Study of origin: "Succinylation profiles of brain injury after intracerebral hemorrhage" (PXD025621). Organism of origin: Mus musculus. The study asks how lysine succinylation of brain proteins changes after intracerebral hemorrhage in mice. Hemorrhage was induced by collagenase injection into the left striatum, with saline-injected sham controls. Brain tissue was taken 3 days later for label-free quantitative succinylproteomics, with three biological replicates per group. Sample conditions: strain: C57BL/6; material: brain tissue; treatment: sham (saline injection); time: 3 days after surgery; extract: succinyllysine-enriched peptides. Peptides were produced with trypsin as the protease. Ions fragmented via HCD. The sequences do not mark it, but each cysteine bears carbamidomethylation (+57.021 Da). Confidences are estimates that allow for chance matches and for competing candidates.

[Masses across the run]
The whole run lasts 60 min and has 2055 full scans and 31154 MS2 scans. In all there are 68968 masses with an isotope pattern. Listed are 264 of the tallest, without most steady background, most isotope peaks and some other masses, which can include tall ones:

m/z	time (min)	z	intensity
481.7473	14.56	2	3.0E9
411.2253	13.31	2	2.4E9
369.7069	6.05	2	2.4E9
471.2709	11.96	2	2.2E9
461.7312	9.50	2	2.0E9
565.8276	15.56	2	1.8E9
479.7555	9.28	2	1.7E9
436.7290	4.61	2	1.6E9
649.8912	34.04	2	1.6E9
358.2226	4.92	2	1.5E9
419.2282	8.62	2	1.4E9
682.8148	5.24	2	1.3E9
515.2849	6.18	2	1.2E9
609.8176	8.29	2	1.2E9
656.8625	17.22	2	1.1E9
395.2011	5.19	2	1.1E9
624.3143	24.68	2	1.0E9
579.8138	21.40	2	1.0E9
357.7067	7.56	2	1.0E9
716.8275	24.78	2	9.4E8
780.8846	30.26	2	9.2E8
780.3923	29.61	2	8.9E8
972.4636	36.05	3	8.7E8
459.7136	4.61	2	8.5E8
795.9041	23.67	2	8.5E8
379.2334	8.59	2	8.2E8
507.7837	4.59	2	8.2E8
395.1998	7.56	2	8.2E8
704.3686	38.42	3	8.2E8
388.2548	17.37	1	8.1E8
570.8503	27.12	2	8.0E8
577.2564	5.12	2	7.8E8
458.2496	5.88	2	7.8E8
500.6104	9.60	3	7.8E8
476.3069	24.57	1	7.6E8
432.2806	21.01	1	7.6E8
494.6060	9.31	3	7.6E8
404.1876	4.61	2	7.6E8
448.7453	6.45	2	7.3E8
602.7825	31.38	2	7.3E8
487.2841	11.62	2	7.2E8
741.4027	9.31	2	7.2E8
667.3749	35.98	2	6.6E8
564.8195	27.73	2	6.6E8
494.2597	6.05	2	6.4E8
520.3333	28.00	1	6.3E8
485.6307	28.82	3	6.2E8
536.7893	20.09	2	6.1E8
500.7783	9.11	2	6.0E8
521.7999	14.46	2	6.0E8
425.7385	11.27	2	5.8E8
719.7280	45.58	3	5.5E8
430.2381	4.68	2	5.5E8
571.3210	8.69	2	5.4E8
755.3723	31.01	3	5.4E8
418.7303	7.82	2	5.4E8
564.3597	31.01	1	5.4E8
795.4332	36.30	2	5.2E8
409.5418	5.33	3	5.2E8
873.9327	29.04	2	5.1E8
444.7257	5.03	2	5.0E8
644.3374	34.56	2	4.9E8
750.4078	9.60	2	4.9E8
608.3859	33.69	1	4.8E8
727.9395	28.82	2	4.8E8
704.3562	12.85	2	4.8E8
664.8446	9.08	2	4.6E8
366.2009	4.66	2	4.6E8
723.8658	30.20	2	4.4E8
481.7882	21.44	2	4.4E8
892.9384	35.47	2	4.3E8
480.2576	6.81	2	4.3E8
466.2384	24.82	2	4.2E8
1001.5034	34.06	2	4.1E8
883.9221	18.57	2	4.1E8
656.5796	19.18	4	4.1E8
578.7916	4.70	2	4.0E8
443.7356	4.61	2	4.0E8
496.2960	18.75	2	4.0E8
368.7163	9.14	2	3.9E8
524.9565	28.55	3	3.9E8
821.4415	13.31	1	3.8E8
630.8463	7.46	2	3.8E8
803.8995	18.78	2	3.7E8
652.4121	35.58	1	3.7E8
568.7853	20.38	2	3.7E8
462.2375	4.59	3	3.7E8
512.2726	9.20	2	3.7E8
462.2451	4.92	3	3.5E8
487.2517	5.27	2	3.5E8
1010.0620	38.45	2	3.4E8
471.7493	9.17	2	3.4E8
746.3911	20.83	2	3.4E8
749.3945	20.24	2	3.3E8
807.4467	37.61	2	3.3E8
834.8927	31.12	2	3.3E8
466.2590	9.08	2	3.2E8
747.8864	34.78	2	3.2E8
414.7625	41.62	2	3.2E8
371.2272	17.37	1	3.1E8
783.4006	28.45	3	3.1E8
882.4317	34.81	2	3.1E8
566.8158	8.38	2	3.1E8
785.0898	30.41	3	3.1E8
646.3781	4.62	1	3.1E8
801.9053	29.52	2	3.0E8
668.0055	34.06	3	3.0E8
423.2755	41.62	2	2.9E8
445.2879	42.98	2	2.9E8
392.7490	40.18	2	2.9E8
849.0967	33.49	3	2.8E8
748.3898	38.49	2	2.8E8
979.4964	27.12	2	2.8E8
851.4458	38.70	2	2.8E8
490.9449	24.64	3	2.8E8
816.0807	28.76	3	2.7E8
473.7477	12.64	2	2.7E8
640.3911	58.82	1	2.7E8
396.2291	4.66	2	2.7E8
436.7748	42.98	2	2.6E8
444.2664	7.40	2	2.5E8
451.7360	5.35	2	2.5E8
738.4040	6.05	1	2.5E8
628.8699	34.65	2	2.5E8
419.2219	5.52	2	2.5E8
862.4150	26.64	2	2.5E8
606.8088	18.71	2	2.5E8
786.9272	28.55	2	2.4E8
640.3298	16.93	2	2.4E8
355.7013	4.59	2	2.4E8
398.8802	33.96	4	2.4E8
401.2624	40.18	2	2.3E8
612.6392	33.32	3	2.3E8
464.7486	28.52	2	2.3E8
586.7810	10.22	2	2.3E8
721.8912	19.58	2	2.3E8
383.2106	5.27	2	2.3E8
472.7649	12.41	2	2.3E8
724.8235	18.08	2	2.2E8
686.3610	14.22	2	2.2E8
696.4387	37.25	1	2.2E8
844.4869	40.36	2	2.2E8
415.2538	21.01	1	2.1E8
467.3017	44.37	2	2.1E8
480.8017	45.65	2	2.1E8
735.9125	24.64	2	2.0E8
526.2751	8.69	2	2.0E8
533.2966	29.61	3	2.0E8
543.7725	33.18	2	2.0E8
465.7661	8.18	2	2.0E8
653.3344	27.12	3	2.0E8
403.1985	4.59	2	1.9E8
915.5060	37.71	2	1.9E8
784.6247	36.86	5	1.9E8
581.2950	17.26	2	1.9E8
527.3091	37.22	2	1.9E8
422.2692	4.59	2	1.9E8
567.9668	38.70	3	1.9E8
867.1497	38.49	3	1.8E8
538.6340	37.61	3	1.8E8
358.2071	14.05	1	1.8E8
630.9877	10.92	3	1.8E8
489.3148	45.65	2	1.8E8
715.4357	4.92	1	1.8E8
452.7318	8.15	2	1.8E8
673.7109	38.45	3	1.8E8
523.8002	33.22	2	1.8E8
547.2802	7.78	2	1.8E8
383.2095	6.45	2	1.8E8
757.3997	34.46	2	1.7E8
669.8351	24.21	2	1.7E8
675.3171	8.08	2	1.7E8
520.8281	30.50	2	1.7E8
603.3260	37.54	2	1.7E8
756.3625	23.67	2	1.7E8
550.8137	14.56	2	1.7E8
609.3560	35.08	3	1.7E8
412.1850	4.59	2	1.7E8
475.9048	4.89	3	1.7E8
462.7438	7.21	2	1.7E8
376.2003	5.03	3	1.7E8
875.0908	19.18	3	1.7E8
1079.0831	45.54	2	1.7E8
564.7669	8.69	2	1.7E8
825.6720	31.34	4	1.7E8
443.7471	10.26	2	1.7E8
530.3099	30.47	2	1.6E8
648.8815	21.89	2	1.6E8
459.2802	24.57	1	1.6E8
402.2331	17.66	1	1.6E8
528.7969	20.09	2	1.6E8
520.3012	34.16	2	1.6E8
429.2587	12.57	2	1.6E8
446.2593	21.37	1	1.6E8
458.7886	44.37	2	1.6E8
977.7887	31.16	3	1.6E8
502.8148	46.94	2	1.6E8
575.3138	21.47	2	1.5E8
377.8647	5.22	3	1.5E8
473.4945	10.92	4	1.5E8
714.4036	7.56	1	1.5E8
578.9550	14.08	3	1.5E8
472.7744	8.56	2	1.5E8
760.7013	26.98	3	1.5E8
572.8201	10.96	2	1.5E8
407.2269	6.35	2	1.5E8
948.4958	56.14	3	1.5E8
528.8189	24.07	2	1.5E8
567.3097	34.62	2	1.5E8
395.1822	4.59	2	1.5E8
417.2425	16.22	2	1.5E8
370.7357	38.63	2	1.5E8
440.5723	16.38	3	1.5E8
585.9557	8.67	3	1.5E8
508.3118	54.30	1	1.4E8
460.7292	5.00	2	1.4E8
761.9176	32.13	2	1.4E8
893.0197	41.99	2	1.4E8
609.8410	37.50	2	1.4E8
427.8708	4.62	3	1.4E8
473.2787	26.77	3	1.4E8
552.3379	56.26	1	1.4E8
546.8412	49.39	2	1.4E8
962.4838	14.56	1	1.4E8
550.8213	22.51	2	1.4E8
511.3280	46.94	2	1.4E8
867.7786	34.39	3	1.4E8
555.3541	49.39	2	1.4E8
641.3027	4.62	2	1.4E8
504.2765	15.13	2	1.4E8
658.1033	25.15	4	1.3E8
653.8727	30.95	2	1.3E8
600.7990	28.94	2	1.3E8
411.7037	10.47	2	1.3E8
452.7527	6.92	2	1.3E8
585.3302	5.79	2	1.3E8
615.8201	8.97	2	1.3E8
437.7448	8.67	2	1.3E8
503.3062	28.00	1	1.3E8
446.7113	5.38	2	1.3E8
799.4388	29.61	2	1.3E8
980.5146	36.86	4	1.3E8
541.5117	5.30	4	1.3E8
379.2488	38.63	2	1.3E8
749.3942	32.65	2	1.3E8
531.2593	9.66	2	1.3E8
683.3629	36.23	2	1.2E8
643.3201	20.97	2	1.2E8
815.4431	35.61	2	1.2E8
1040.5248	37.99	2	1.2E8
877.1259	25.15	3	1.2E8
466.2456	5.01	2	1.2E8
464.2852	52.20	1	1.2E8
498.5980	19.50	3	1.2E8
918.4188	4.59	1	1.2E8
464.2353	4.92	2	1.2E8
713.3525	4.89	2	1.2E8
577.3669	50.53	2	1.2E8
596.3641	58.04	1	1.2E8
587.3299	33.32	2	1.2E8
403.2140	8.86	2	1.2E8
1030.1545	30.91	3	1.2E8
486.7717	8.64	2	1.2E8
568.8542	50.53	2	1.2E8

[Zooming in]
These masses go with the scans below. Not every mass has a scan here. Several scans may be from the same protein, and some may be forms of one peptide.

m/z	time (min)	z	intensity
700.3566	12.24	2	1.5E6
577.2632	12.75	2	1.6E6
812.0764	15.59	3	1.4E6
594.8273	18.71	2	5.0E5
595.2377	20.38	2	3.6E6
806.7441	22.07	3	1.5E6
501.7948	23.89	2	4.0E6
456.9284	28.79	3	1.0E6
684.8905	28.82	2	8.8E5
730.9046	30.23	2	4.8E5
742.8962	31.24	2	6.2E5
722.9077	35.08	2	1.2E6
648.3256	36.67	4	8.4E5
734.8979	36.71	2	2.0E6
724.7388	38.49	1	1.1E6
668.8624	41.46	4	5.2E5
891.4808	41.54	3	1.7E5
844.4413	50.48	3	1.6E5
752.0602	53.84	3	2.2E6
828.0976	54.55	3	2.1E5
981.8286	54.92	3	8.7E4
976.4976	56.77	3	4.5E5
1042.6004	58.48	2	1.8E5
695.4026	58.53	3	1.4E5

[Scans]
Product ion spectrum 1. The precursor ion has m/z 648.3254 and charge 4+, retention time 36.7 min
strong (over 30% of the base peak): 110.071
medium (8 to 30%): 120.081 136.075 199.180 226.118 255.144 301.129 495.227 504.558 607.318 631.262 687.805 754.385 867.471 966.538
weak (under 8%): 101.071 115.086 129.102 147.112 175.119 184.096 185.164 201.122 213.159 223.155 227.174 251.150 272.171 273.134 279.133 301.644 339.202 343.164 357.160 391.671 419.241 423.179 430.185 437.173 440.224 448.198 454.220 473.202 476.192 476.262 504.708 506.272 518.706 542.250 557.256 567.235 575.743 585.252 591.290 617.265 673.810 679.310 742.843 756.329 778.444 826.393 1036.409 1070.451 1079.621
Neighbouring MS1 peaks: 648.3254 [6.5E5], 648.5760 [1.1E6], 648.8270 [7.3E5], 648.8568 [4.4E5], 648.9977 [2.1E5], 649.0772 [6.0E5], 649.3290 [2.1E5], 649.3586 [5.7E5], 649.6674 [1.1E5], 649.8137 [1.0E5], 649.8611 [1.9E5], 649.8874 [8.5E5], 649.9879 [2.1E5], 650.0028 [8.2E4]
Fragment matches: 175.119 is y1+ +R, 272.171 is y2+ +P, 419.241 is y3+ +F, 506.272 is y4+ +S, 607.318 is y5+ +T, 754.385 is y6+ +F, 867.471 is y7+ +L, 966.538 is y8+ +V, 1079.621 is y9+ +I, 301.129 is b2+ +HY, 448.198 is b3+ +F, 585.252 is b4+ +H, 357.160 is b5++ +Q, 437.173 is b6++ +C, 1036.409 is b7+ +Y, 518.706 is b7++, 567.235 is b8++ +P, 631.262 is b9++ +Q, 687.805 is b10++ +L, 756.329 is b11++ +H, 504.558 is b11+++, 542.250 is b12+++ +I, 255.144 is y2-NH3+, 430.185 is b3-H2O+, 273.134 is a2+, 557.256 is a4+, 185.164 is internal IV-CO, 213.159 is internal IV, 223.155 is internal LH-CO, 226.118 is internal PQ, 251.150 is internal LH, 339.202 is internal PQL, 476.262 is internal PQLH, 101.071 is imm(Q), 110.071 is imm(H), 120.081 is imm(F), 136.075 is imm(Y)
Peptide: HYFHQCYPQLHIVLFTSFPR
Confidence: 99%

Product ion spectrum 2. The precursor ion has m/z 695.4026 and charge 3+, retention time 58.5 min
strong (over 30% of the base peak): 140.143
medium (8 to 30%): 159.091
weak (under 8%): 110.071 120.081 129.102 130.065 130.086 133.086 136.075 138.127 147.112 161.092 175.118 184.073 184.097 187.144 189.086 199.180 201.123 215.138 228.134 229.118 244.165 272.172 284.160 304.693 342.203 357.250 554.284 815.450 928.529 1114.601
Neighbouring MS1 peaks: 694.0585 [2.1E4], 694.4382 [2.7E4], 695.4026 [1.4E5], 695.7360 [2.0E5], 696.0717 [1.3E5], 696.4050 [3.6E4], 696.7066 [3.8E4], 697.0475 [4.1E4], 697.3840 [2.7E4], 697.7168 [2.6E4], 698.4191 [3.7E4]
Fragment matches: 147.112 is y1+ +K, 244.165 is y2+ +P, 357.250 is y3+ +I, 815.450 is y6+ +EK(succ)T, 928.529 is y7+ +L, 1114.601 is y8+ +W, 189.086 is b2+ +TS, 129.102 is y1-H2O+, 130.086 is y1-NH3+, 284.160 is b3-H2O+, 161.092 is a2+, 159.091 is imm(W)
Peptide: TSLTLLDLIWLEK(succ)TIPK
Confidence: 90%

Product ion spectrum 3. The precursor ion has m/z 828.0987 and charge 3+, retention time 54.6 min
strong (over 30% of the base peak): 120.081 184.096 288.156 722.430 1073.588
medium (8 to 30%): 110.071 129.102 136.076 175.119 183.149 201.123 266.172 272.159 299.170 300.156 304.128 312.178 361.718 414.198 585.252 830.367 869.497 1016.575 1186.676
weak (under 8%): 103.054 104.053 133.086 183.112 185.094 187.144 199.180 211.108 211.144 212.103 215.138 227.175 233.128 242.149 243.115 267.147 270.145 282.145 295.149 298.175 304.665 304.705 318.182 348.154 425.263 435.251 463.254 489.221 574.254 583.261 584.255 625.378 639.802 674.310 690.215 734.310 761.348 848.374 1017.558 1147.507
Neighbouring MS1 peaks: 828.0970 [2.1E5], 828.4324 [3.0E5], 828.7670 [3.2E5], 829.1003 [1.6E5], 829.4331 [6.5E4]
Fragment matches: 175.119 is y1+ +R, 312.178 is y2+ +H, 425.263 is y3+ +I, 625.378 is y5+ +SI, 722.430 is y6+ +P, 361.718 is y6++, 869.497 is y7+ +F, 435.251 is y7++, 1016.575 is y8+ +F, 1073.588 is y9+ +G, 1186.676 is y10+ +L, 300.156 is b2+ +K(succ)A, 414.198 is b3+ +N, 674.310 is b5+ +PY, 761.348 is b6+ +S, 848.374 is b7+ +S, 295.149 is y2-NH3+, 282.145 is b2-H2O+, 830.367 is b7-H2O+, 489.221 is b8-H2O++, 583.261 is b10-H2O++, 639.802 is b11-H2O++, 201.123 is a1+, 272.159 is a2+, 187.144 is internal TL-CO, 199.180 is internal LL-CO, 212.103 is internal NP, 215.138 is internal TL, 227.175 is internal LL, 298.175 is internal PSI, 318.182 is internal LGF, 348.154 is internal PYS, 110.071 is imm(H), 120.081 is imm(F), 136.076 is imm(Y)
Peptide: K(succ)ANPYSSFSTLLGFFPSIIHR
Confidence: 90%

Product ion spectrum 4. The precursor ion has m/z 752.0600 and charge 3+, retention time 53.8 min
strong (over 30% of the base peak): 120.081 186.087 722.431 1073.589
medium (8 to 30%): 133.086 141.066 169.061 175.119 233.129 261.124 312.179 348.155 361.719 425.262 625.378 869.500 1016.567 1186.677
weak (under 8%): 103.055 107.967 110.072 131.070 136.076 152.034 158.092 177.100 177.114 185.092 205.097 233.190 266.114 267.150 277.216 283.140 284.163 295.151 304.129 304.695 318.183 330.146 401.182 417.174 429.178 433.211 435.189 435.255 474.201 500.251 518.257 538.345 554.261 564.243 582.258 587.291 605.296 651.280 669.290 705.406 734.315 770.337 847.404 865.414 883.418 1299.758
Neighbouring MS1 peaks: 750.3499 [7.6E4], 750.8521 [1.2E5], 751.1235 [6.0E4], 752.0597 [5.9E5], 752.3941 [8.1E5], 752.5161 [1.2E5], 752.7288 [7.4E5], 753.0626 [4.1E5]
Relative to scan 3, this peptide measures about 228.12 Da lighter. The peaks in common include scan 3's y5+, y6+, y6++, y7+, y7++, y8+, y9+ and y10+. Shifted by that mass: that scan's b3+ to 186.087 (b2+ here).
Fragment matches: 175.119 is y1+ +R, 312.179 is y2+ +H, 425.262 is y3+ +I, 538.345 is y4+ +I, 625.378 is y5+ +S, 722.431 is y6+ +P, 361.719 is y6++, 869.500 is y7+ +F, 435.255 is y7++, 1016.567 is y8+ +F, 1073.589 is y9+ +G, 1186.677 is y10+ +L, 1299.758 is y11+ +L, 186.087 is b2+ +AN, 283.140 is b3+ +P, 295.151 is y2-NH3+, 705.406 is y6-NH3+, 169.061 is b2-NH3+, 266.114 is b3-NH3+, 429.178 is b4-NH3+, 158.092 is a2+, 177.100 is internal GF-CO, 185.092 is internal PS, 205.097 is internal GF, 233.129 is internal PY-CO, 261.124 is internal PY, 318.183 is internal LGF, 330.146 is internal PYS-H2O, 348.155 is internal PYS, 435.189 is internal PYSS, 582.258 is internal PYSSF, 669.290 is internal PYSSFS, 110.072 is imm(H), 120.081 is imm(F), 136.076 is imm(Y)
Peptide: ANPYSSFSTLLGFFPSIIHR
Confidence: 99%

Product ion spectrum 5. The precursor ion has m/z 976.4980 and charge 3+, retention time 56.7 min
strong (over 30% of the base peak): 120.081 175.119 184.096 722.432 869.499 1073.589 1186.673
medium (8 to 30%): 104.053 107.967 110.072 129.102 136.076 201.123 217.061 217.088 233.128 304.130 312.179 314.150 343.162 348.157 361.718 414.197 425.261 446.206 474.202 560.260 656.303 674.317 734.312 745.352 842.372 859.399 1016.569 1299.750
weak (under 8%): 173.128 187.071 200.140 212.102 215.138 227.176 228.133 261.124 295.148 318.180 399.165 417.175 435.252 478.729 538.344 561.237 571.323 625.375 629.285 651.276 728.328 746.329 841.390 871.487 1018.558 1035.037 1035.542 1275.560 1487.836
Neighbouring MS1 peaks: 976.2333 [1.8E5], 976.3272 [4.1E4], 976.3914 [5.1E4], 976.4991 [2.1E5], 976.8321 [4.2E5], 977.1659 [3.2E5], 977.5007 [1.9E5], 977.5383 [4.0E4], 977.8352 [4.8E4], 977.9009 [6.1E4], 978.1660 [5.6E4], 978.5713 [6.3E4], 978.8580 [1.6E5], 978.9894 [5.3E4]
Relative to scan 3, this peptide measures about 445.20 Da heavier. The peaks in common include scan 3's y5+, y6+, y6++, y7+, y7++, y8+, y9+ and y10+. Shifted by that mass: scan 3's b2+ to 745.352 (b6+ here), b3+ to 859.399 (b7+ here).
Fragment matches: 175.119 is y1+ +R, 312.179 is y2+ +H, 425.261 is y3+ +I, 538.344 is y4+ +I, 625.375 is y5+ +S, 722.432 is y6+ +P, 361.718 is y6++, 869.499 is y7+ +F, 435.252 is y7++, 1016.569 is y8+ +F, 1073.589 is y9+ +G, 1186.673 is y10+ +L, 1299.750 is y11+ +L, 1487.836 is y13+ +ST, 1035.037 is y18++, 201.123 is b2+ +LS, 446.206 is b4+ +MN, 674.317 is b5+ +K(succ), 745.352 is b6+ +A, 859.399 is b7+ +N, 478.729 is b8++ +P, 560.260 is b9++ +Y, 295.148 is y2-NH3+, 314.150 is b3-H2O+, 656.303 is b5-H2O+, 728.328 is b6-NH3+, 841.390 is b7-H2O+, 842.372 is b7-NH3+, 1275.560 is b11-H2O+, 173.128 is a2+, 212.102 is internal NP, 215.138 is internal TL, 227.176 is internal LL, 233.128 is internal PY-CO, 261.124 is internal PY, 318.180 is internal LGF, 343.162 is internal NK(succ), 348.157 is internal PYS, 414.197 is internal NK(succ)A, 474.202 is internal MNK(succ), 561.237 is internal SMNK(succ), 104.053 is imm(M), 110.072 is imm(H), 120.081 is imm(F), 136.076 is imm(Y), 1035.542 is y18++ M+1
Peptide: LSMNK(succ)ANPYSSFSTLLGFFPSIIHR
Confidence: 99%

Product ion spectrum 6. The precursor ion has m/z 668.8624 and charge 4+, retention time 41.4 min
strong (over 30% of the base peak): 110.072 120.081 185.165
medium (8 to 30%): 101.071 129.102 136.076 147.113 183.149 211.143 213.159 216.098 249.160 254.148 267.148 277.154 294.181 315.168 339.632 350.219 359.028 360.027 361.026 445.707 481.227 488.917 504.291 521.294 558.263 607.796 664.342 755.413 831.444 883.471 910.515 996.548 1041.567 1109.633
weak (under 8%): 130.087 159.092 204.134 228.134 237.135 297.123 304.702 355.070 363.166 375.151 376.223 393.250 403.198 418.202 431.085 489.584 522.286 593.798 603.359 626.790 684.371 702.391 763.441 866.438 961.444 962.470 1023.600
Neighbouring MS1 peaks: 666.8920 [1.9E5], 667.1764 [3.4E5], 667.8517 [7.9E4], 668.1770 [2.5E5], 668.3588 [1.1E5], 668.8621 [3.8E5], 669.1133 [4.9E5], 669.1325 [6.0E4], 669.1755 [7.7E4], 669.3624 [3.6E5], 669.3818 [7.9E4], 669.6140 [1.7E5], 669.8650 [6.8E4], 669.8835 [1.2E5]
Fragment matches: 147.113 is y1+ +K, 294.181 is y2+ +F, 393.250 is y3+ +V, 684.371 is y5+ +YQ, 755.413 is y6+ +A, 883.471 is y7+ +Q, 996.548 is y8+ +L, 1109.633 is y9+ +L, 213.159 is b2+ +LV, 350.219 is b3+ +H, 445.707 is b7++, 961.444 is b8+ +A, 481.227 is b8++, 558.263 is b10++ +PG, 607.796 is b11++ +V, 664.342 is b12++ +I, 488.917 is b13+++ +H, 129.102 is y1-H2O+, 130.087 is y1-NH3+, 277.154 is y2-NH3+, 376.223 is y3-NH3+, 866.438 is y7-NH3+, 185.165 is a2+, 228.134 is internal QV, 237.135 is internal VH, 254.148 is internal PGV, 363.166 is internal QAY, 504.291 is internal PGVIH, 603.359 is internal PGVIHV, 101.071 is imm(Q), 110.072 is imm(H), 120.081 is imm(F), 136.076 is imm(Y), 159.092 is imm(W)
Peptide: LVHWCHGAPGVIHVLLQAYQVFK
Confidence: 99%

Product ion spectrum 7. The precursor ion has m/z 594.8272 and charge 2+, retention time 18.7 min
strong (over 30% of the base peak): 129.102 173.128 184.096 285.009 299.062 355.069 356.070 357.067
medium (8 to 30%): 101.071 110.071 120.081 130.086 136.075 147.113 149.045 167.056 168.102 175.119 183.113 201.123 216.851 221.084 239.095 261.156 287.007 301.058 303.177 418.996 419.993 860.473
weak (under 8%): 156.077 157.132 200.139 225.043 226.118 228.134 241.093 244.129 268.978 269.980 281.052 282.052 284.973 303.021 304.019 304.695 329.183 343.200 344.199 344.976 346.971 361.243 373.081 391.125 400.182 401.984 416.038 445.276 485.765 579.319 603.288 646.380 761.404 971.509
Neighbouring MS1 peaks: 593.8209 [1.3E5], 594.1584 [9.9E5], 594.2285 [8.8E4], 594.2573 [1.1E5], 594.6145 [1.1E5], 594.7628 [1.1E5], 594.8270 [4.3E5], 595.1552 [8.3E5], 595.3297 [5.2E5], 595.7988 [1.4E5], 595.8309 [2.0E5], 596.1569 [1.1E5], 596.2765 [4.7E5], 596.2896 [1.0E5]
Fragment matches: 147.113 is y1+ +K, 361.243 is y3+ +TI, 646.380 is y5+ +GK(succ), 761.404 is y6+ +D, 860.473 is y7+ +V, 201.123 is b2+ +SI, 329.183 is b3+ +Q, 129.102 is y1-H2O+, 130.086 is y1-NH3+, 971.509 is y8-NH3+, 485.765 is y8-H2O++, 183.113 is b2-H2O+, 173.128 is a2+, 101.071 is imm(Q)
Peptide: SIQVDGK(succ)TIK
Confidence: 90%

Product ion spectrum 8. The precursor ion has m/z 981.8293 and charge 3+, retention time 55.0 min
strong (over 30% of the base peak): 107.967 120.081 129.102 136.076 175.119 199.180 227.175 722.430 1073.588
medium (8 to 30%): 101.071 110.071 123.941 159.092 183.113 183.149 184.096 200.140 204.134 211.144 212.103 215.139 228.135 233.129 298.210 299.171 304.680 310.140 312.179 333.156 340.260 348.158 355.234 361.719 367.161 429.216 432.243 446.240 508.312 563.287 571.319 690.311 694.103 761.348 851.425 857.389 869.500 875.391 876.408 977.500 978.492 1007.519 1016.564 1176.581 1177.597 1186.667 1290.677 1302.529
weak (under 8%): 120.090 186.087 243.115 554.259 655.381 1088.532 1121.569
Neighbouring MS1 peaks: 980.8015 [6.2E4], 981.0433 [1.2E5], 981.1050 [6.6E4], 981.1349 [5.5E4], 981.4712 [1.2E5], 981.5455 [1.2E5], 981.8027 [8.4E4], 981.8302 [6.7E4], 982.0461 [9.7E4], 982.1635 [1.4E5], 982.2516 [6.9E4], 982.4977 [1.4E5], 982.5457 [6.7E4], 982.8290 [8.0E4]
Compared with scan 5, the neutral mass is about 15.99 Da heavier. The peaks in common include scan 5's y1+, y2+, y6+, y6++, y7+, y8+, y9+ and y10+. Shifted by that mass: that scan's b5+ to 690.311, b6+ to 761.348, b7+ to 875.391.
Fragment matches: 175.119 is y1+ +R, 312.179 is y2+ +H, 722.430 is y6+, 361.719 is y6++, 869.500 is y7+ +F, 1016.564 is y8+ +F, 1073.588 is y9+ +G, 1186.667 is y10+ +L, 348.158 is b3+ +LSM(ox), 690.311 is b5+ +NK(succ), 761.348 is b6+ +A, 875.391 is b7+ +N, 304.680 is y5-NH3++, 183.113 is b2-H2O+, 857.389 is b7-H2O+, 186.087 is internal AN, 199.180 is internal LL-CO, 212.103 is internal NP, 215.139 is internal TL, 227.175 is internal LL, 110.071 is imm(H), 120.081 is imm(F), 136.076 is imm(Y)
Peptide: LSM(ox)NK(succ)ANPYSSFSTLLGFFPSIIHR
Confidence: 90%

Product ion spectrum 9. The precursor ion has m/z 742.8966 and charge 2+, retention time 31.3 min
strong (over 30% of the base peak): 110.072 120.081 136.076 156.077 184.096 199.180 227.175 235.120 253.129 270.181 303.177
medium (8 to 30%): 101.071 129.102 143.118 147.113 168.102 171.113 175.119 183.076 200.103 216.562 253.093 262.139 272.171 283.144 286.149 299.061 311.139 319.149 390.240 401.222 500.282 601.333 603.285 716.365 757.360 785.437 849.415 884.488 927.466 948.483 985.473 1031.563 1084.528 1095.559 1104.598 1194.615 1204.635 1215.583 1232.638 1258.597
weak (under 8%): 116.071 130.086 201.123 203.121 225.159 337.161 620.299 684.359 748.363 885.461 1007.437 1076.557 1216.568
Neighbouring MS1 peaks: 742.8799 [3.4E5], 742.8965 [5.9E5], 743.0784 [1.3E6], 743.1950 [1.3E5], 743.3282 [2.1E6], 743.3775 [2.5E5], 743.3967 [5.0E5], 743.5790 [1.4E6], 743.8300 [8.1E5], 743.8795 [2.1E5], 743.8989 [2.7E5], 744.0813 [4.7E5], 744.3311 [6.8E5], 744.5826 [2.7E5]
Fragment matches: 175.119 is y1+ +R, 272.171 is y2+ +P, 500.282 is y3+ +K(succ), 601.333 is y4+ +T, 748.363 is y5+ +M(ox), 849.415 is y6+ +T, 948.483 is y7+ +V, 1095.559 is y8+ +F, 1258.597 is y9+ +Y, 227.175 is b2+ +II, 390.240 is b3+ +Y, 884.488 is y7-CH4SO+, 1194.615 is y9-CH4SO+, 199.180 is a2+, 120.081 is imm(F), 136.076 is imm(Y)
Peptide: IIYFVTM(ox)TK(succ)PR
Confidence: 99%

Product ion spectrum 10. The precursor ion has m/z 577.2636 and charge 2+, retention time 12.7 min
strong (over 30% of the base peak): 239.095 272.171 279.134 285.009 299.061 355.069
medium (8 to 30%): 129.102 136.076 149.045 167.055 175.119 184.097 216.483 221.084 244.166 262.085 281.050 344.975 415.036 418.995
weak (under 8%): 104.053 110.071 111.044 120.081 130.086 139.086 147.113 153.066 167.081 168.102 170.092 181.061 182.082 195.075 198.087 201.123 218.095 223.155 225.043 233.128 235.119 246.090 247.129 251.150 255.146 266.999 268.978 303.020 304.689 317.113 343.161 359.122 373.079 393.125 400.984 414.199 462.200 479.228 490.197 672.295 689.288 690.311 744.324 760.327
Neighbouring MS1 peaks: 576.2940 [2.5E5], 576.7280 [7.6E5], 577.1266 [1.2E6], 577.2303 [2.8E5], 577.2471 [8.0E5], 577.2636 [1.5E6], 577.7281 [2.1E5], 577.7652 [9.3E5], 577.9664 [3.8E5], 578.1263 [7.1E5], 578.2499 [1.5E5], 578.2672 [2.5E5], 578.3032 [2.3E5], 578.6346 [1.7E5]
Fragment matches: 182.082 is y1+ +Y, 279.134 is y2+ +P, 201.123 is b2+ +LS, 462.200 is b4+ +M(ox)N, 690.311 is b5+ +K(succ), 672.295 is b5-H2O+, 744.324 is b6-NH3+, 104.053 is imm(M), 136.076 is imm(Y)
Peptide: LSM(ox)NK(succ)ANPY
Confidence: 40%

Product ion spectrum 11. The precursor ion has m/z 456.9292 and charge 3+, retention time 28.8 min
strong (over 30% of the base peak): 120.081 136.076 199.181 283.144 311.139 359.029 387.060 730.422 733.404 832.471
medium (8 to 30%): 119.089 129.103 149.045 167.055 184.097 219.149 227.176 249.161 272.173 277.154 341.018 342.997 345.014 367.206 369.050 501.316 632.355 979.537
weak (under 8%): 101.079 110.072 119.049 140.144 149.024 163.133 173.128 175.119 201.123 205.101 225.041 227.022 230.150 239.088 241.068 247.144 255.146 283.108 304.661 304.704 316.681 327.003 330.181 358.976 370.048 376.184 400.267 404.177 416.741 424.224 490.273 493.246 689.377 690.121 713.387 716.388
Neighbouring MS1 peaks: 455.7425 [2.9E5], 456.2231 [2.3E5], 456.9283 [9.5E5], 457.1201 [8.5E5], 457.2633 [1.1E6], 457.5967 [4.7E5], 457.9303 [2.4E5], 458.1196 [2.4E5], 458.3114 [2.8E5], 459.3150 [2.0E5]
Relative to scan 9, this peptide measures about 116.01 Da lighter. Recurring here: that scan's b2+, y1+ and y2+. Shifted by that mass: that scan's y5+ to 632.355, y6+ to 733.404, y7+ to 832.471, y8+ to 979.537.
Fragment matches: 175.119 is y1+ +R, 272.173 is y2+ +P, 400.267 is y3+ +K, 501.316 is y4+ +T, 632.355 is y5+ +M, 316.681 is y5++, 733.404 is y6+ +T, 367.206 is y6++, 832.471 is y7+ +V, 416.741 is y7++, 979.537 is y8+ +F, 490.273 is y8++, 227.176 is b2+ +II, 255.146 is y2-NH3+, 199.181 is a2+, 424.224 is internal IYF, 120.081 is imm(F), 136.076 is imm(Y)
Peptide: IIYFVTMTKPR
Confidence: 99%

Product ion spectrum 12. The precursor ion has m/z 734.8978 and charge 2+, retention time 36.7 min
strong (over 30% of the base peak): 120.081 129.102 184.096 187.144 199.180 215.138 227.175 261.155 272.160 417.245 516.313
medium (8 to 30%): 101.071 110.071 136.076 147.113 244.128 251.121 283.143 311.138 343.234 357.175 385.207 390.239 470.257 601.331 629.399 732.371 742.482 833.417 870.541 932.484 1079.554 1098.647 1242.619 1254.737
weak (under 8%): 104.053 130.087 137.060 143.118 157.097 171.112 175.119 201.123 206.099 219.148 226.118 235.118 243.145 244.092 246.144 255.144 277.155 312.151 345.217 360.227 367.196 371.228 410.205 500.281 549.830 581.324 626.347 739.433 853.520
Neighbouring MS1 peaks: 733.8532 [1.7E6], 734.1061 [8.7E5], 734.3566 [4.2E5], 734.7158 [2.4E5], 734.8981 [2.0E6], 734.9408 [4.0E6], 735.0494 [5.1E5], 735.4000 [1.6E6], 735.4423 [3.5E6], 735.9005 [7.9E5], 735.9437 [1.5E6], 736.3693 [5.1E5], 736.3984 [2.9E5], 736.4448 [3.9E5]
Compared with scan 9, the neutral mass is about 16.00 Da lighter. Recurring here: that scan's b2+, b3+, y1+, y3+ and y4+. Shifted by that mass: scan 9's y5+ to 732.371, y6+ to 833.417, y7+ to 932.484, y8+ to 1079.554, y9+ to 1242.619.
Fragment matches: 175.119 is y1+ +R, 500.281 is y3+ +K(succ)P, 601.331 is y4+ +T, 732.371 is y5+ +M, 833.417 is y6+ +T, 932.484 is y7+ +V, 1079.554 is y8+ +F, 1242.619 is y9+ +Y, 227.175 is b2+ +II, 390.239 is b3+ +Y, 255.144 is y2-NH3+, 199.180 is a2+, 410.205 is internal YFV, 104.053 is imm(M), 120.081 is imm(F), 136.076 is imm(Y)
Peptide: IIYFVTMTK(succ)PR
Confidence: 99%

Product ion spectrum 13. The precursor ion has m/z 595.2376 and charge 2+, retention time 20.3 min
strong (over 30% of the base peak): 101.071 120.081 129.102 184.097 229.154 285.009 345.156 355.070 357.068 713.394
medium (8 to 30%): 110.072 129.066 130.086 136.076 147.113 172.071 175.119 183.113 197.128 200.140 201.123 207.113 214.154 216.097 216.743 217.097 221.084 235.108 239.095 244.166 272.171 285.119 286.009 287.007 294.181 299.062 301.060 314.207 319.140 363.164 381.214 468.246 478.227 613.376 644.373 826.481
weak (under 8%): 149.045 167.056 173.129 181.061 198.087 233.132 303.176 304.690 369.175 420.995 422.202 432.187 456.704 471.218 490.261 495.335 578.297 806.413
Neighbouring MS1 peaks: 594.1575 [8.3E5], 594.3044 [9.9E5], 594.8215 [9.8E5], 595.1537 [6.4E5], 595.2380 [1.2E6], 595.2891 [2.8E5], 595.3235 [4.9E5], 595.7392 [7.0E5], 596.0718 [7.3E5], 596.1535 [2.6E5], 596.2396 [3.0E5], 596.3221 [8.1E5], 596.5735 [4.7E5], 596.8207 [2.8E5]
Fragment matches: none
Peptide: unknown

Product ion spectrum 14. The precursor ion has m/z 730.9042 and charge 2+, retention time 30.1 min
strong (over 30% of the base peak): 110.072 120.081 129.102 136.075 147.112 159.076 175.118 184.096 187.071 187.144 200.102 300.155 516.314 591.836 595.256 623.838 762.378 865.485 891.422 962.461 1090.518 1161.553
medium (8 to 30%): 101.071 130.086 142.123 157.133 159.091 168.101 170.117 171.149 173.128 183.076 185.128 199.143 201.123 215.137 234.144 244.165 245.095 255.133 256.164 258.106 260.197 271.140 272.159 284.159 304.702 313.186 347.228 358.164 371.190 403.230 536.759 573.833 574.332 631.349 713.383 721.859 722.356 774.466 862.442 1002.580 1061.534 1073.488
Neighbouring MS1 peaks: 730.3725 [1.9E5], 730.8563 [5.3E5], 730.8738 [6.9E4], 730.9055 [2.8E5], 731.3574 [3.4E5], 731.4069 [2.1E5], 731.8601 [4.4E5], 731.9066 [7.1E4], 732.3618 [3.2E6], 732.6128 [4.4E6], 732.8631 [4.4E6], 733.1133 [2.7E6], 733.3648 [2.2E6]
Fragment matches: 147.112 is y1+ +K, 260.197 is y2+ +L, 347.228 is y3+ +S, 774.466 is y7+, 1002.580 is y8+ +K(succ), 623.838 is y10++ +PM(ox), 215.137 is b2+ +IT, 129.102 is y1-H2O+, 130.086 is y1-NH3+, 591.836 is y10-CH4SO++, 187.144 is a2+
Peptide: ITPM(ox)K(succ)SLNLSLK
Confidence: 99%

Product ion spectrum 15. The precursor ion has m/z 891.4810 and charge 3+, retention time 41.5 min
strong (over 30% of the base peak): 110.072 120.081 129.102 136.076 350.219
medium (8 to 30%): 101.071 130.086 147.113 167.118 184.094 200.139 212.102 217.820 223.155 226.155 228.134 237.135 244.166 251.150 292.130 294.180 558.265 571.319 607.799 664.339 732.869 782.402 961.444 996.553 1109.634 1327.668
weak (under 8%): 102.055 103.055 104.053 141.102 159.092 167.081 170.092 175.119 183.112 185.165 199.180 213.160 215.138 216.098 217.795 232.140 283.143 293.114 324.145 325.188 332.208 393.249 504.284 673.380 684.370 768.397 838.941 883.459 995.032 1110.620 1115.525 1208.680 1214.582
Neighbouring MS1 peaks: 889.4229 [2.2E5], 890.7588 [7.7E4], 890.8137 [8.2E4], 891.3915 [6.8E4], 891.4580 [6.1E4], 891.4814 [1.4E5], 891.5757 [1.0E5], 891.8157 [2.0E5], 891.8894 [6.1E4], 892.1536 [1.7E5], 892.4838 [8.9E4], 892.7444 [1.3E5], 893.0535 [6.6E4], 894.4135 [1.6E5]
The same neutral mass as scan 6, at another charge and at about the same time. Recurring here: scan 6's b12++, y1+, y2+, y3+, y5+, y7+, y8+ and y9+.
Fragment matches: 147.113 is y1+ +K, 294.180 is y2+ +F, 393.249 is y3+ +V, 684.370 is y5+ +YQ, 883.459 is y7+ +QA, 996.553 is y8+ +L, 1109.634 is y9+ +L, 673.380 is y11++ +HV, 213.160 is b2+ +LV, 350.219 is b3+ +H, 961.444 is b8+, 1115.525 is b10+ +PG, 558.265 is b10++, 1214.582 is b11+ +V, 607.799 is b11++, 1327.668 is b12+ +I, 664.339 is b12++, 732.869 is b13++ +H, 782.402 is b14++ +V, 838.941 is b15++ +L, 995.032 is b18++ +LQA, 129.102 is y1-H2O+, 130.086 is y1-NH3+, 504.284 is y4-NH3+, 332.208 is b3-H2O+, 185.165 is a2+, 200.139 is internal QV-CO, 223.155 is internal IH-CO, 228.134 is internal QV, 237.135 is internal VH, 251.150 is internal IH, 292.130 is internal YQ, 324.145 is internal HW, 325.188 is internal APGV, 101.071 is imm(Q), 110.072 is imm(H), 120.081 is imm(F), 136.076 is imm(Y), 159.092 is imm(W)
Peptide: LVHWCHGAPGVIHVLLQAYQVFK
Confidence: 99%

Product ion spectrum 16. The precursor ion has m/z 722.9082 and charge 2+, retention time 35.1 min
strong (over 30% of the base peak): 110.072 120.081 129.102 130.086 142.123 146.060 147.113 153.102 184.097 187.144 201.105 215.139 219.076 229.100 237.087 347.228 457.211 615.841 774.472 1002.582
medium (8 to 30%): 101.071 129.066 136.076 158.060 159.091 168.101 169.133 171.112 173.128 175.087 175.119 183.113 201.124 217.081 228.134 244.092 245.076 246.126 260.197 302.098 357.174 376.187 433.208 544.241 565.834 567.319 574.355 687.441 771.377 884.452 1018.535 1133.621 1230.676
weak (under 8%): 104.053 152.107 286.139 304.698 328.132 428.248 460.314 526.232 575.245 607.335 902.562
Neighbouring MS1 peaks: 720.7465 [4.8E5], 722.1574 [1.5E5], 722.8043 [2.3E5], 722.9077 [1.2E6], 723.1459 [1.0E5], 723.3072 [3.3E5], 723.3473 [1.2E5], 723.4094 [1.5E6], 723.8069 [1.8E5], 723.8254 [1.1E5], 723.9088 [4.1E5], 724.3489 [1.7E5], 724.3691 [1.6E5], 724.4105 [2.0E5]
Compared with scan 14, the neutral mass is about 15.99 Da lighter. Recurring here: that scan's b2+, y1+, y2+, y3+, y7+ and y8+. Shifted by that mass, divided by the ion's charge: scan 14's y10++ to 615.841.
Fragment matches: 147.113 is y1+ +K, 260.197 is y2+ +L, 347.228 is y3+ +S, 460.314 is y4+ +L, 574.355 is y5+ +N, 687.441 is y6+ +L, 774.472 is y7+ +S, 1002.582 is y8+ +K(succ), 1133.621 is y9+ +M, 567.319 is y9++, 1230.676 is y10+ +P, 615.841 is y10++, 215.139 is b2+ +IT, 129.102 is y1-H2O+, 130.086 is y1-NH3+, 187.144 is a2+, 428.248 is internal SLNL, 457.211 is internal PMK(succ), 544.241 is internal PMK(succ)S, 104.053 is imm(M)
Peptide: ITPMK(succ)SLNLSLK
Confidence: 99%

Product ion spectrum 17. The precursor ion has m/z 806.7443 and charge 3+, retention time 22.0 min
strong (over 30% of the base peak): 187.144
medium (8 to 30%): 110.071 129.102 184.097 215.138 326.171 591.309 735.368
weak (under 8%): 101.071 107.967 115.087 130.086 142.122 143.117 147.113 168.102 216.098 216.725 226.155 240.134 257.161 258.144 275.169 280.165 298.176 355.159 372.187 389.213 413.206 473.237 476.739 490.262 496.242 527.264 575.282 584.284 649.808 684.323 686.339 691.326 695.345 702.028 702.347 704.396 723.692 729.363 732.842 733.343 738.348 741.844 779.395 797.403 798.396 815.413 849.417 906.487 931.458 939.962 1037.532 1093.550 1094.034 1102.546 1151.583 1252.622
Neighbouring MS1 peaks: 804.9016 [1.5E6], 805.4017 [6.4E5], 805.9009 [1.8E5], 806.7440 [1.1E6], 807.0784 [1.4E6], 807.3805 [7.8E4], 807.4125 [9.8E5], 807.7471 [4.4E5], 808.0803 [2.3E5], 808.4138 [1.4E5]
Fragment matches: 147.113 is y1+ +K, 275.169 is y2+ +Q, 389.213 is y3+ +N, 490.262 is y4+ +T, 591.309 is y5+ +T, 704.396 is y6+ +L, 906.487 is y8+ +TT, 1037.532 is y9+ +M, 1151.583 is y10+ +N, 1252.622 is y11+ +T, 695.345 is y12++ +H, 939.962 is y17++, 1102.546 is y19++ +PK(succ), 735.368 is y19+++, 215.138 is b2+ +TI, 815.413 is b7+, 129.102 is y1-H2O+, 130.086 is y1-NH3+, 257.161 is y2-H2O+, 258.144 is y2-NH3+, 372.187 is y3-NH3+, 473.237 is y4-NH3+, 686.339 is y12-H2O++, 931.458 is y17-NH3++, 1093.550 is y19-H2O++, 1094.034 is y19-NH3++, 797.403 is b7-H2O+, 798.396 is b7-NH3+, 187.144 is a2+, 216.098 is internal TN, 298.176 is internal PK(succ)-CO, 326.171 is internal PK(succ), 413.206 is internal PK(succ)S, 101.071 is imm(Q), 110.071 is imm(H)
Peptide: TIPK(succ)STSTLHTNMTTLTTNQK
Confidence: 99%

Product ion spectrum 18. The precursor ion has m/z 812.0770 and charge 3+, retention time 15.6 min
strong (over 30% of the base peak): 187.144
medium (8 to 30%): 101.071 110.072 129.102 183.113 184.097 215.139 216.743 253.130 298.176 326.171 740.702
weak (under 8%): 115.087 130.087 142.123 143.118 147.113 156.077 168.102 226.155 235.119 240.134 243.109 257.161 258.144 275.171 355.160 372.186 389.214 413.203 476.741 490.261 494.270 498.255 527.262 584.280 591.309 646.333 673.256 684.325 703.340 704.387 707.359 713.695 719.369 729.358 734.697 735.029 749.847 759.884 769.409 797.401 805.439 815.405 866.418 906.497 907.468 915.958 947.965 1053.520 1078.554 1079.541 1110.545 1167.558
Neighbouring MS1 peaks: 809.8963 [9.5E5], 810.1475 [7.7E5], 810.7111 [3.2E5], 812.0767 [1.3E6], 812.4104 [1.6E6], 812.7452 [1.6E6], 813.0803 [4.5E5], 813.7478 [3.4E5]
Relative to scan 17, this peptide measures about 16.00 Da heavier. The peaks in common include scan 17's b7+, y1+, y2+, y3+, y4+, y5+, y6+ and y8+. Moved by the same mass, divided by the ion's charge: scan 17's y9+ to 1053.520, y10+ to 1167.558, y12++ to 703.340, y17++ to 947.965, y19++ to 1110.545.
Fragment matches: 147.113 is y1+ +K, 275.171 is y2+ +Q, 389.214 is y3+ +N, 490.261 is y4+ +T, 591.309 is y5+ +T, 704.387 is y6+ +L, 805.439 is y7+ +T, 906.497 is y8+ +T, 1053.520 is y9+ +M(ox), 527.262 is y9++, 1167.558 is y10+ +N, 584.280 is y10++, 703.340 is y12++ +HT, 759.884 is y13++ +L, 947.965 is y17++, 1110.545 is y19++ +PK(succ), 740.702 is y19+++, 215.139 is b2+ +TI, 815.405 is b7+, 129.102 is y1-H2O+, 130.087 is y1-NH3+, 257.161 is y2-H2O+, 258.144 is y2-NH3+, 372.186 is y3-NH3+, 915.958 is y17-CH4SO++, 797.401 is b7-H2O+, 187.144 is a2+, 243.109 is internal NQ, 298.176 is internal PK(succ)-CO, 326.171 is internal PK(succ), 413.203 is internal PK(succ)S, 101.071 is imm(Q), 110.072 is imm(H)
Peptide: TIPK(succ)STSTLHTNM(ox)TTLTTNQK
Confidence: 99%

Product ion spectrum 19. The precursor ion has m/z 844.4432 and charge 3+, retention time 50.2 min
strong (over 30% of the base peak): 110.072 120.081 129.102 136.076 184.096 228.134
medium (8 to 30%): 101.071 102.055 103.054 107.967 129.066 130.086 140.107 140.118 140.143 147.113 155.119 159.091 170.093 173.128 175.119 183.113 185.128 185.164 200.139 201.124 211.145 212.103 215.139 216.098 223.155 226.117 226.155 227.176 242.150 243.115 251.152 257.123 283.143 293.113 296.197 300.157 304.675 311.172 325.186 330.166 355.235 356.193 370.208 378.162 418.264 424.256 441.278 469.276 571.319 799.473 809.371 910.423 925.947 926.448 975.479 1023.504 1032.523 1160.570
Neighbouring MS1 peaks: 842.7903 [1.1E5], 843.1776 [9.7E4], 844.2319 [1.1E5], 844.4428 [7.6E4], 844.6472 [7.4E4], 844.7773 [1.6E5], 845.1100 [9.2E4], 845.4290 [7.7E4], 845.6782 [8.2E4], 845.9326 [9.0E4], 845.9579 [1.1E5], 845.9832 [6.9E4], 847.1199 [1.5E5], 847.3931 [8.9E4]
Fragment matches: 175.119 is y1+ +R, 809.371 is y6+, 910.423 is y7+ +T, 1023.504 is y8+ +L, 1160.570 is y9+ +H, 925.947 is y14++, 975.479 is y15++ +V, 129.066 is b2+ +GA, 228.134 is b3+ +V, 356.193 is b5+ +GA, 469.276 is b6+ +L, 101.071 is a2+, 200.139 is a3+, 441.278 is a6+, 242.150 is internal GAL, 355.235 is internal GALL, 378.162 is internal VYD, 102.055 is imm(E), 110.072 is imm(H), 136.076 is imm(Y), 926.448 is y14++ M+1
Peptide: GAVGALLVYDIAK(succ)HLTYENVER
Confidence: 99%

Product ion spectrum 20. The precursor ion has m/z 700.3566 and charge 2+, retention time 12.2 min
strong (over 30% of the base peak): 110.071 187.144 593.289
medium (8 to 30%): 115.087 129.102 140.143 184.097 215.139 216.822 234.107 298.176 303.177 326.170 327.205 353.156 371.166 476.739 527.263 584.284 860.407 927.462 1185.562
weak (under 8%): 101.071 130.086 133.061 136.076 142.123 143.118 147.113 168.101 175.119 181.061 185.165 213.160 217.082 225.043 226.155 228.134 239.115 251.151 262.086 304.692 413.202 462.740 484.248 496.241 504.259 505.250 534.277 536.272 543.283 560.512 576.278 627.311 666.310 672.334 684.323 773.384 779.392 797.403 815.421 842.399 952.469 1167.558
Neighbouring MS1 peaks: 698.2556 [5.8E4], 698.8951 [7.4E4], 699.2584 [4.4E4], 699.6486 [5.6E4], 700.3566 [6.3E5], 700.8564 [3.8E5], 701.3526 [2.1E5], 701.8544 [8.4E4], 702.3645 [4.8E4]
Relative to scan 17, the neutral mass is about 1018.51 Da lighter. Shared peaks include that scan's b2+ and b7+. Moved by the same mass, divided by the ion's charge: that scan's y11+ to 234.107 (y2+ here), y19++ to 593.289 (y10++ here).
Fragment matches: 133.061 is y1+ +N, 234.107 is y2+ +T, 371.166 is y3+ +H, 484.248 is y4+ +L, 672.334 is y6+ +ST, 773.384 is y7+ +T, 860.407 is y8+ +S, 1185.562 is y10+ +PK(succ), 593.289 is y10++, 215.139 is b2+ +TI, 815.421 is b7+, 217.082 is y2-NH3+, 353.156 is y3-H2O+, 842.399 is y8-H2O+, 1167.558 is y10-H2O+, 584.284 is y10-H2O++, 797.403 is b7-H2O+, 187.144 is a2+, 239.115 is internal HT, 251.151 is internal LH, 298.176 is internal PK(succ)-CO, 326.170 is internal PK(succ), 413.202 is internal PK(succ)S, 110.071 is imm(H)
Peptide: TIPK(succ)STSTLHTN
Confidence: 90%

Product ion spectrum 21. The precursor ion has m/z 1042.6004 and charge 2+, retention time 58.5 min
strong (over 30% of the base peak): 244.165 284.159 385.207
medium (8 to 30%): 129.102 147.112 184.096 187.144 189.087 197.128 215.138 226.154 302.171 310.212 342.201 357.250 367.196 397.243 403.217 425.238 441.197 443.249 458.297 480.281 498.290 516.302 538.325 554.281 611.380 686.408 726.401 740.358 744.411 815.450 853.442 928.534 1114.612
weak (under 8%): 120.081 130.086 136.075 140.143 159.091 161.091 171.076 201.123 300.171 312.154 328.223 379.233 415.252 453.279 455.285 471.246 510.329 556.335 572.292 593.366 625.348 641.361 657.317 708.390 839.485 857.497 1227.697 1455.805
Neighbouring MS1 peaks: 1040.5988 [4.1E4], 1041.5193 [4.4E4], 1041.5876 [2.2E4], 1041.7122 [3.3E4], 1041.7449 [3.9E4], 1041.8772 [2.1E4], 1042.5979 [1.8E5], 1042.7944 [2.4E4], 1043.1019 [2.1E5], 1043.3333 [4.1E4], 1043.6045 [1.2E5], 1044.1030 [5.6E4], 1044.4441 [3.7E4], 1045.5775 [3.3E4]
Same neutral mass as scan 2, in a different charge state and at about the same time. Shared peaks include that scan's b2+, y1+, y2+, y3+, y6+, y7+ and y8+.
Fragment matches: 147.112 is y1+ +K, 244.165 is y2+ +P, 357.250 is y3+ +I, 458.297 is y4+ +T, 686.408 is y5+ +K(succ), 815.450 is y6+ +E, 928.534 is y7+ +L, 1114.612 is y8+ +W, 1227.697 is y9+ +I, 1455.805 is y11+ +DL, 189.087 is b2+ +TS, 302.171 is b3+ +L, 403.217 is b4+ +T, 516.302 is b5+ +L, 744.411 is b7+ +LD, 857.497 is b8+ +L, 129.102 is y1-H2O+, 130.086 is y1-NH3+, 226.154 is y2-H2O+, 171.076 is b2-H2O+, 284.159 is b3-H2O+, 385.207 is b4-H2O+, 498.290 is b5-H2O+, 611.380 is b6-H2O+, 726.401 is b7-H2O+, 839.485 is b8-H2O+, 161.091 is a2+, 187.144 is internal LT-CO, 197.128 is internal LT-H2O, 201.123 is internal SL, 215.138 is internal LT, 300.171 is internal IW, 310.212 is internal LTL-H2O, 328.223 is internal LTL, 342.201 is internal LLD, 415.252 is internal SLTL, 425.238 is internal K(succ)TI-H2O, 443.249 is internal K(succ)TI, 455.285 is internal LLDL, 471.246 is internal LEK(succ), 572.292 is internal LEK(succ)T, 159.091 is imm(W)
Peptide: TSLTLLDLIWLEK(succ)TIPK
Confidence: 99%

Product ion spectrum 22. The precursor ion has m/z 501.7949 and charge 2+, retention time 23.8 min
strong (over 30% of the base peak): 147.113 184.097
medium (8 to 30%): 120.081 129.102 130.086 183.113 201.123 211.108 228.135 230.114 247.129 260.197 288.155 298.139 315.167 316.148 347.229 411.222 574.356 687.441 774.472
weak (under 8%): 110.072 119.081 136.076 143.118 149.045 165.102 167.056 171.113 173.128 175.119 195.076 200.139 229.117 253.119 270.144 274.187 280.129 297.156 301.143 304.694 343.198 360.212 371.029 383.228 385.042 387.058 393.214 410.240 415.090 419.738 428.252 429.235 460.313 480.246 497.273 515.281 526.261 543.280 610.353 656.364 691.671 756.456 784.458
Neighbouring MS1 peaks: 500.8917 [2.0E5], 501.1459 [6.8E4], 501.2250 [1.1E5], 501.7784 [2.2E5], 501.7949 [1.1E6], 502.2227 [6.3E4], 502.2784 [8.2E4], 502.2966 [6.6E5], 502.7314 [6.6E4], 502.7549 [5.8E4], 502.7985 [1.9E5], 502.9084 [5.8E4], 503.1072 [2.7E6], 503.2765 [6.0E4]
Against scan 16, this peptide measures about 442.23 Da lighter. Shared peaks include that scan's y1+, y2+, y3+, y4+, y5+, y6+ and y7+.
Fragment matches: 147.113 is y1+ +K, 260.197 is y2+ +L, 347.229 is y3+ +S, 460.313 is y4+ +L, 574.356 is y5+ +N, 687.441 is y6+ +L, 774.472 is y7+ +S, 316.148 is b2+ +K(succ)S, 429.235 is b3+ +L, 543.280 is b4+ +N, 656.364 is b5+ +L, 129.102 is y1-H2O+, 130.086 is y1-NH3+, 756.456 is y7-H2O+, 298.139 is b2-H2O+, 411.222 is b3-H2O+, 419.738 is b7-H2O++, 201.123 is a1+, 288.155 is a2+, 515.281 is a4+, 200.139 is internal LN-CO, 228.135 is internal LN, 297.156 is internal SLN-H2O, 315.167 is internal SLN, 428.252 is internal SLNL
Peptide: K(succ)SLNLSLK
Confidence: 90%

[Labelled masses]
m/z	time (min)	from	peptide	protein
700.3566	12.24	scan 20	TIPK(succ)STSTLHTN	Mtnd5
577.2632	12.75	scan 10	LSM(ox)NK(succ)ANPY (only a guess)	Mtnd5, if the peptide is right
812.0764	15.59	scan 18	TIPK(succ)STSTLHTNM(ox)TTLTTNQK	Mtnd5
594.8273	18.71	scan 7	SIQVDGK(succ)TIK	Rab11b (or a close relative)
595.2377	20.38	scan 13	unknown	-
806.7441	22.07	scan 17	TIPK(succ)STSTLHTNMTTLTTNQK	Mtnd5
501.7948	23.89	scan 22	K(succ)SLNLSLK	Mtnd5
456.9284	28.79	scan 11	IIYFVTMTKPR	Mtnd5
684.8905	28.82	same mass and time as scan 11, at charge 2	IIYFVTMTKPR	Mtnd5
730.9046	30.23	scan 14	ITPM(ox)K(succ)SLNLSLK	Mtnd5
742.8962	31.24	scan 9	IIYFVTM(ox)TK(succ)PR	Mtnd5
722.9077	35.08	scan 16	ITPMK(succ)SLNLSLK	Mtnd5
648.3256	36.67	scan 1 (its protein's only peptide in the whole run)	HYFHQCYPQLHIVLFTSFPR	Gnl1 (rests on one peptide)
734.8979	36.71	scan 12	IIYFVTMTK(succ)PR	Mtnd5
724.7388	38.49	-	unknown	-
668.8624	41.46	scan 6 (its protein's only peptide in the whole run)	LVHWCHGAPGVIHVLLQAYQVFK	Lancl2 (rests on one peptide)
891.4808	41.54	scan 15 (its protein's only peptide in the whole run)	LVHWCHGAPGVIHVLLQAYQVFK	Lancl2 (rests on one peptide)
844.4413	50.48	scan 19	GAVGALLVYDIAK(succ)HLTYENVER	Rab11b (or a close relative)
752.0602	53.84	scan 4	ANPYSSFSTLLGFFPSIIHR	Mtnd5
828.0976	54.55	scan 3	K(succ)ANPYSSFSTLLGFFPSIIHR	Mtnd5
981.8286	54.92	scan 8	LSM(ox)NK(succ)ANPYSSFSTLLGFFPSIIHR	Mtnd5
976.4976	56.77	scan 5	LSMNK(succ)ANPYSSFSTLLGFFPSIIHR	Mtnd5
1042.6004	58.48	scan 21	TSLTLLDLIWLEK(succ)TIPK	Mtnd5
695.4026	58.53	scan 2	TSLTLLDLIWLEK(succ)TIPK	Mtnd5

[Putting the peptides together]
- Scans 2, 3, 4, 5, 8, 9, 11, 12, 14, 16, 17, 18, 20, 21 and 22: 9 peptides of NADH-ubiquinone oxidoreductase chain 5 (Mtnd5, P03921). These scans cover residues 426-436 and 511-581 of its 607 residues. Scan 10 may belong here too.
- Scans 7 and 19: 2 peptides of Ras-related protein Rab-11B (Rab11b, P46638). These scans cover residues 52-61 and 83-104 of its 218 residues. Each could also come from a close relative.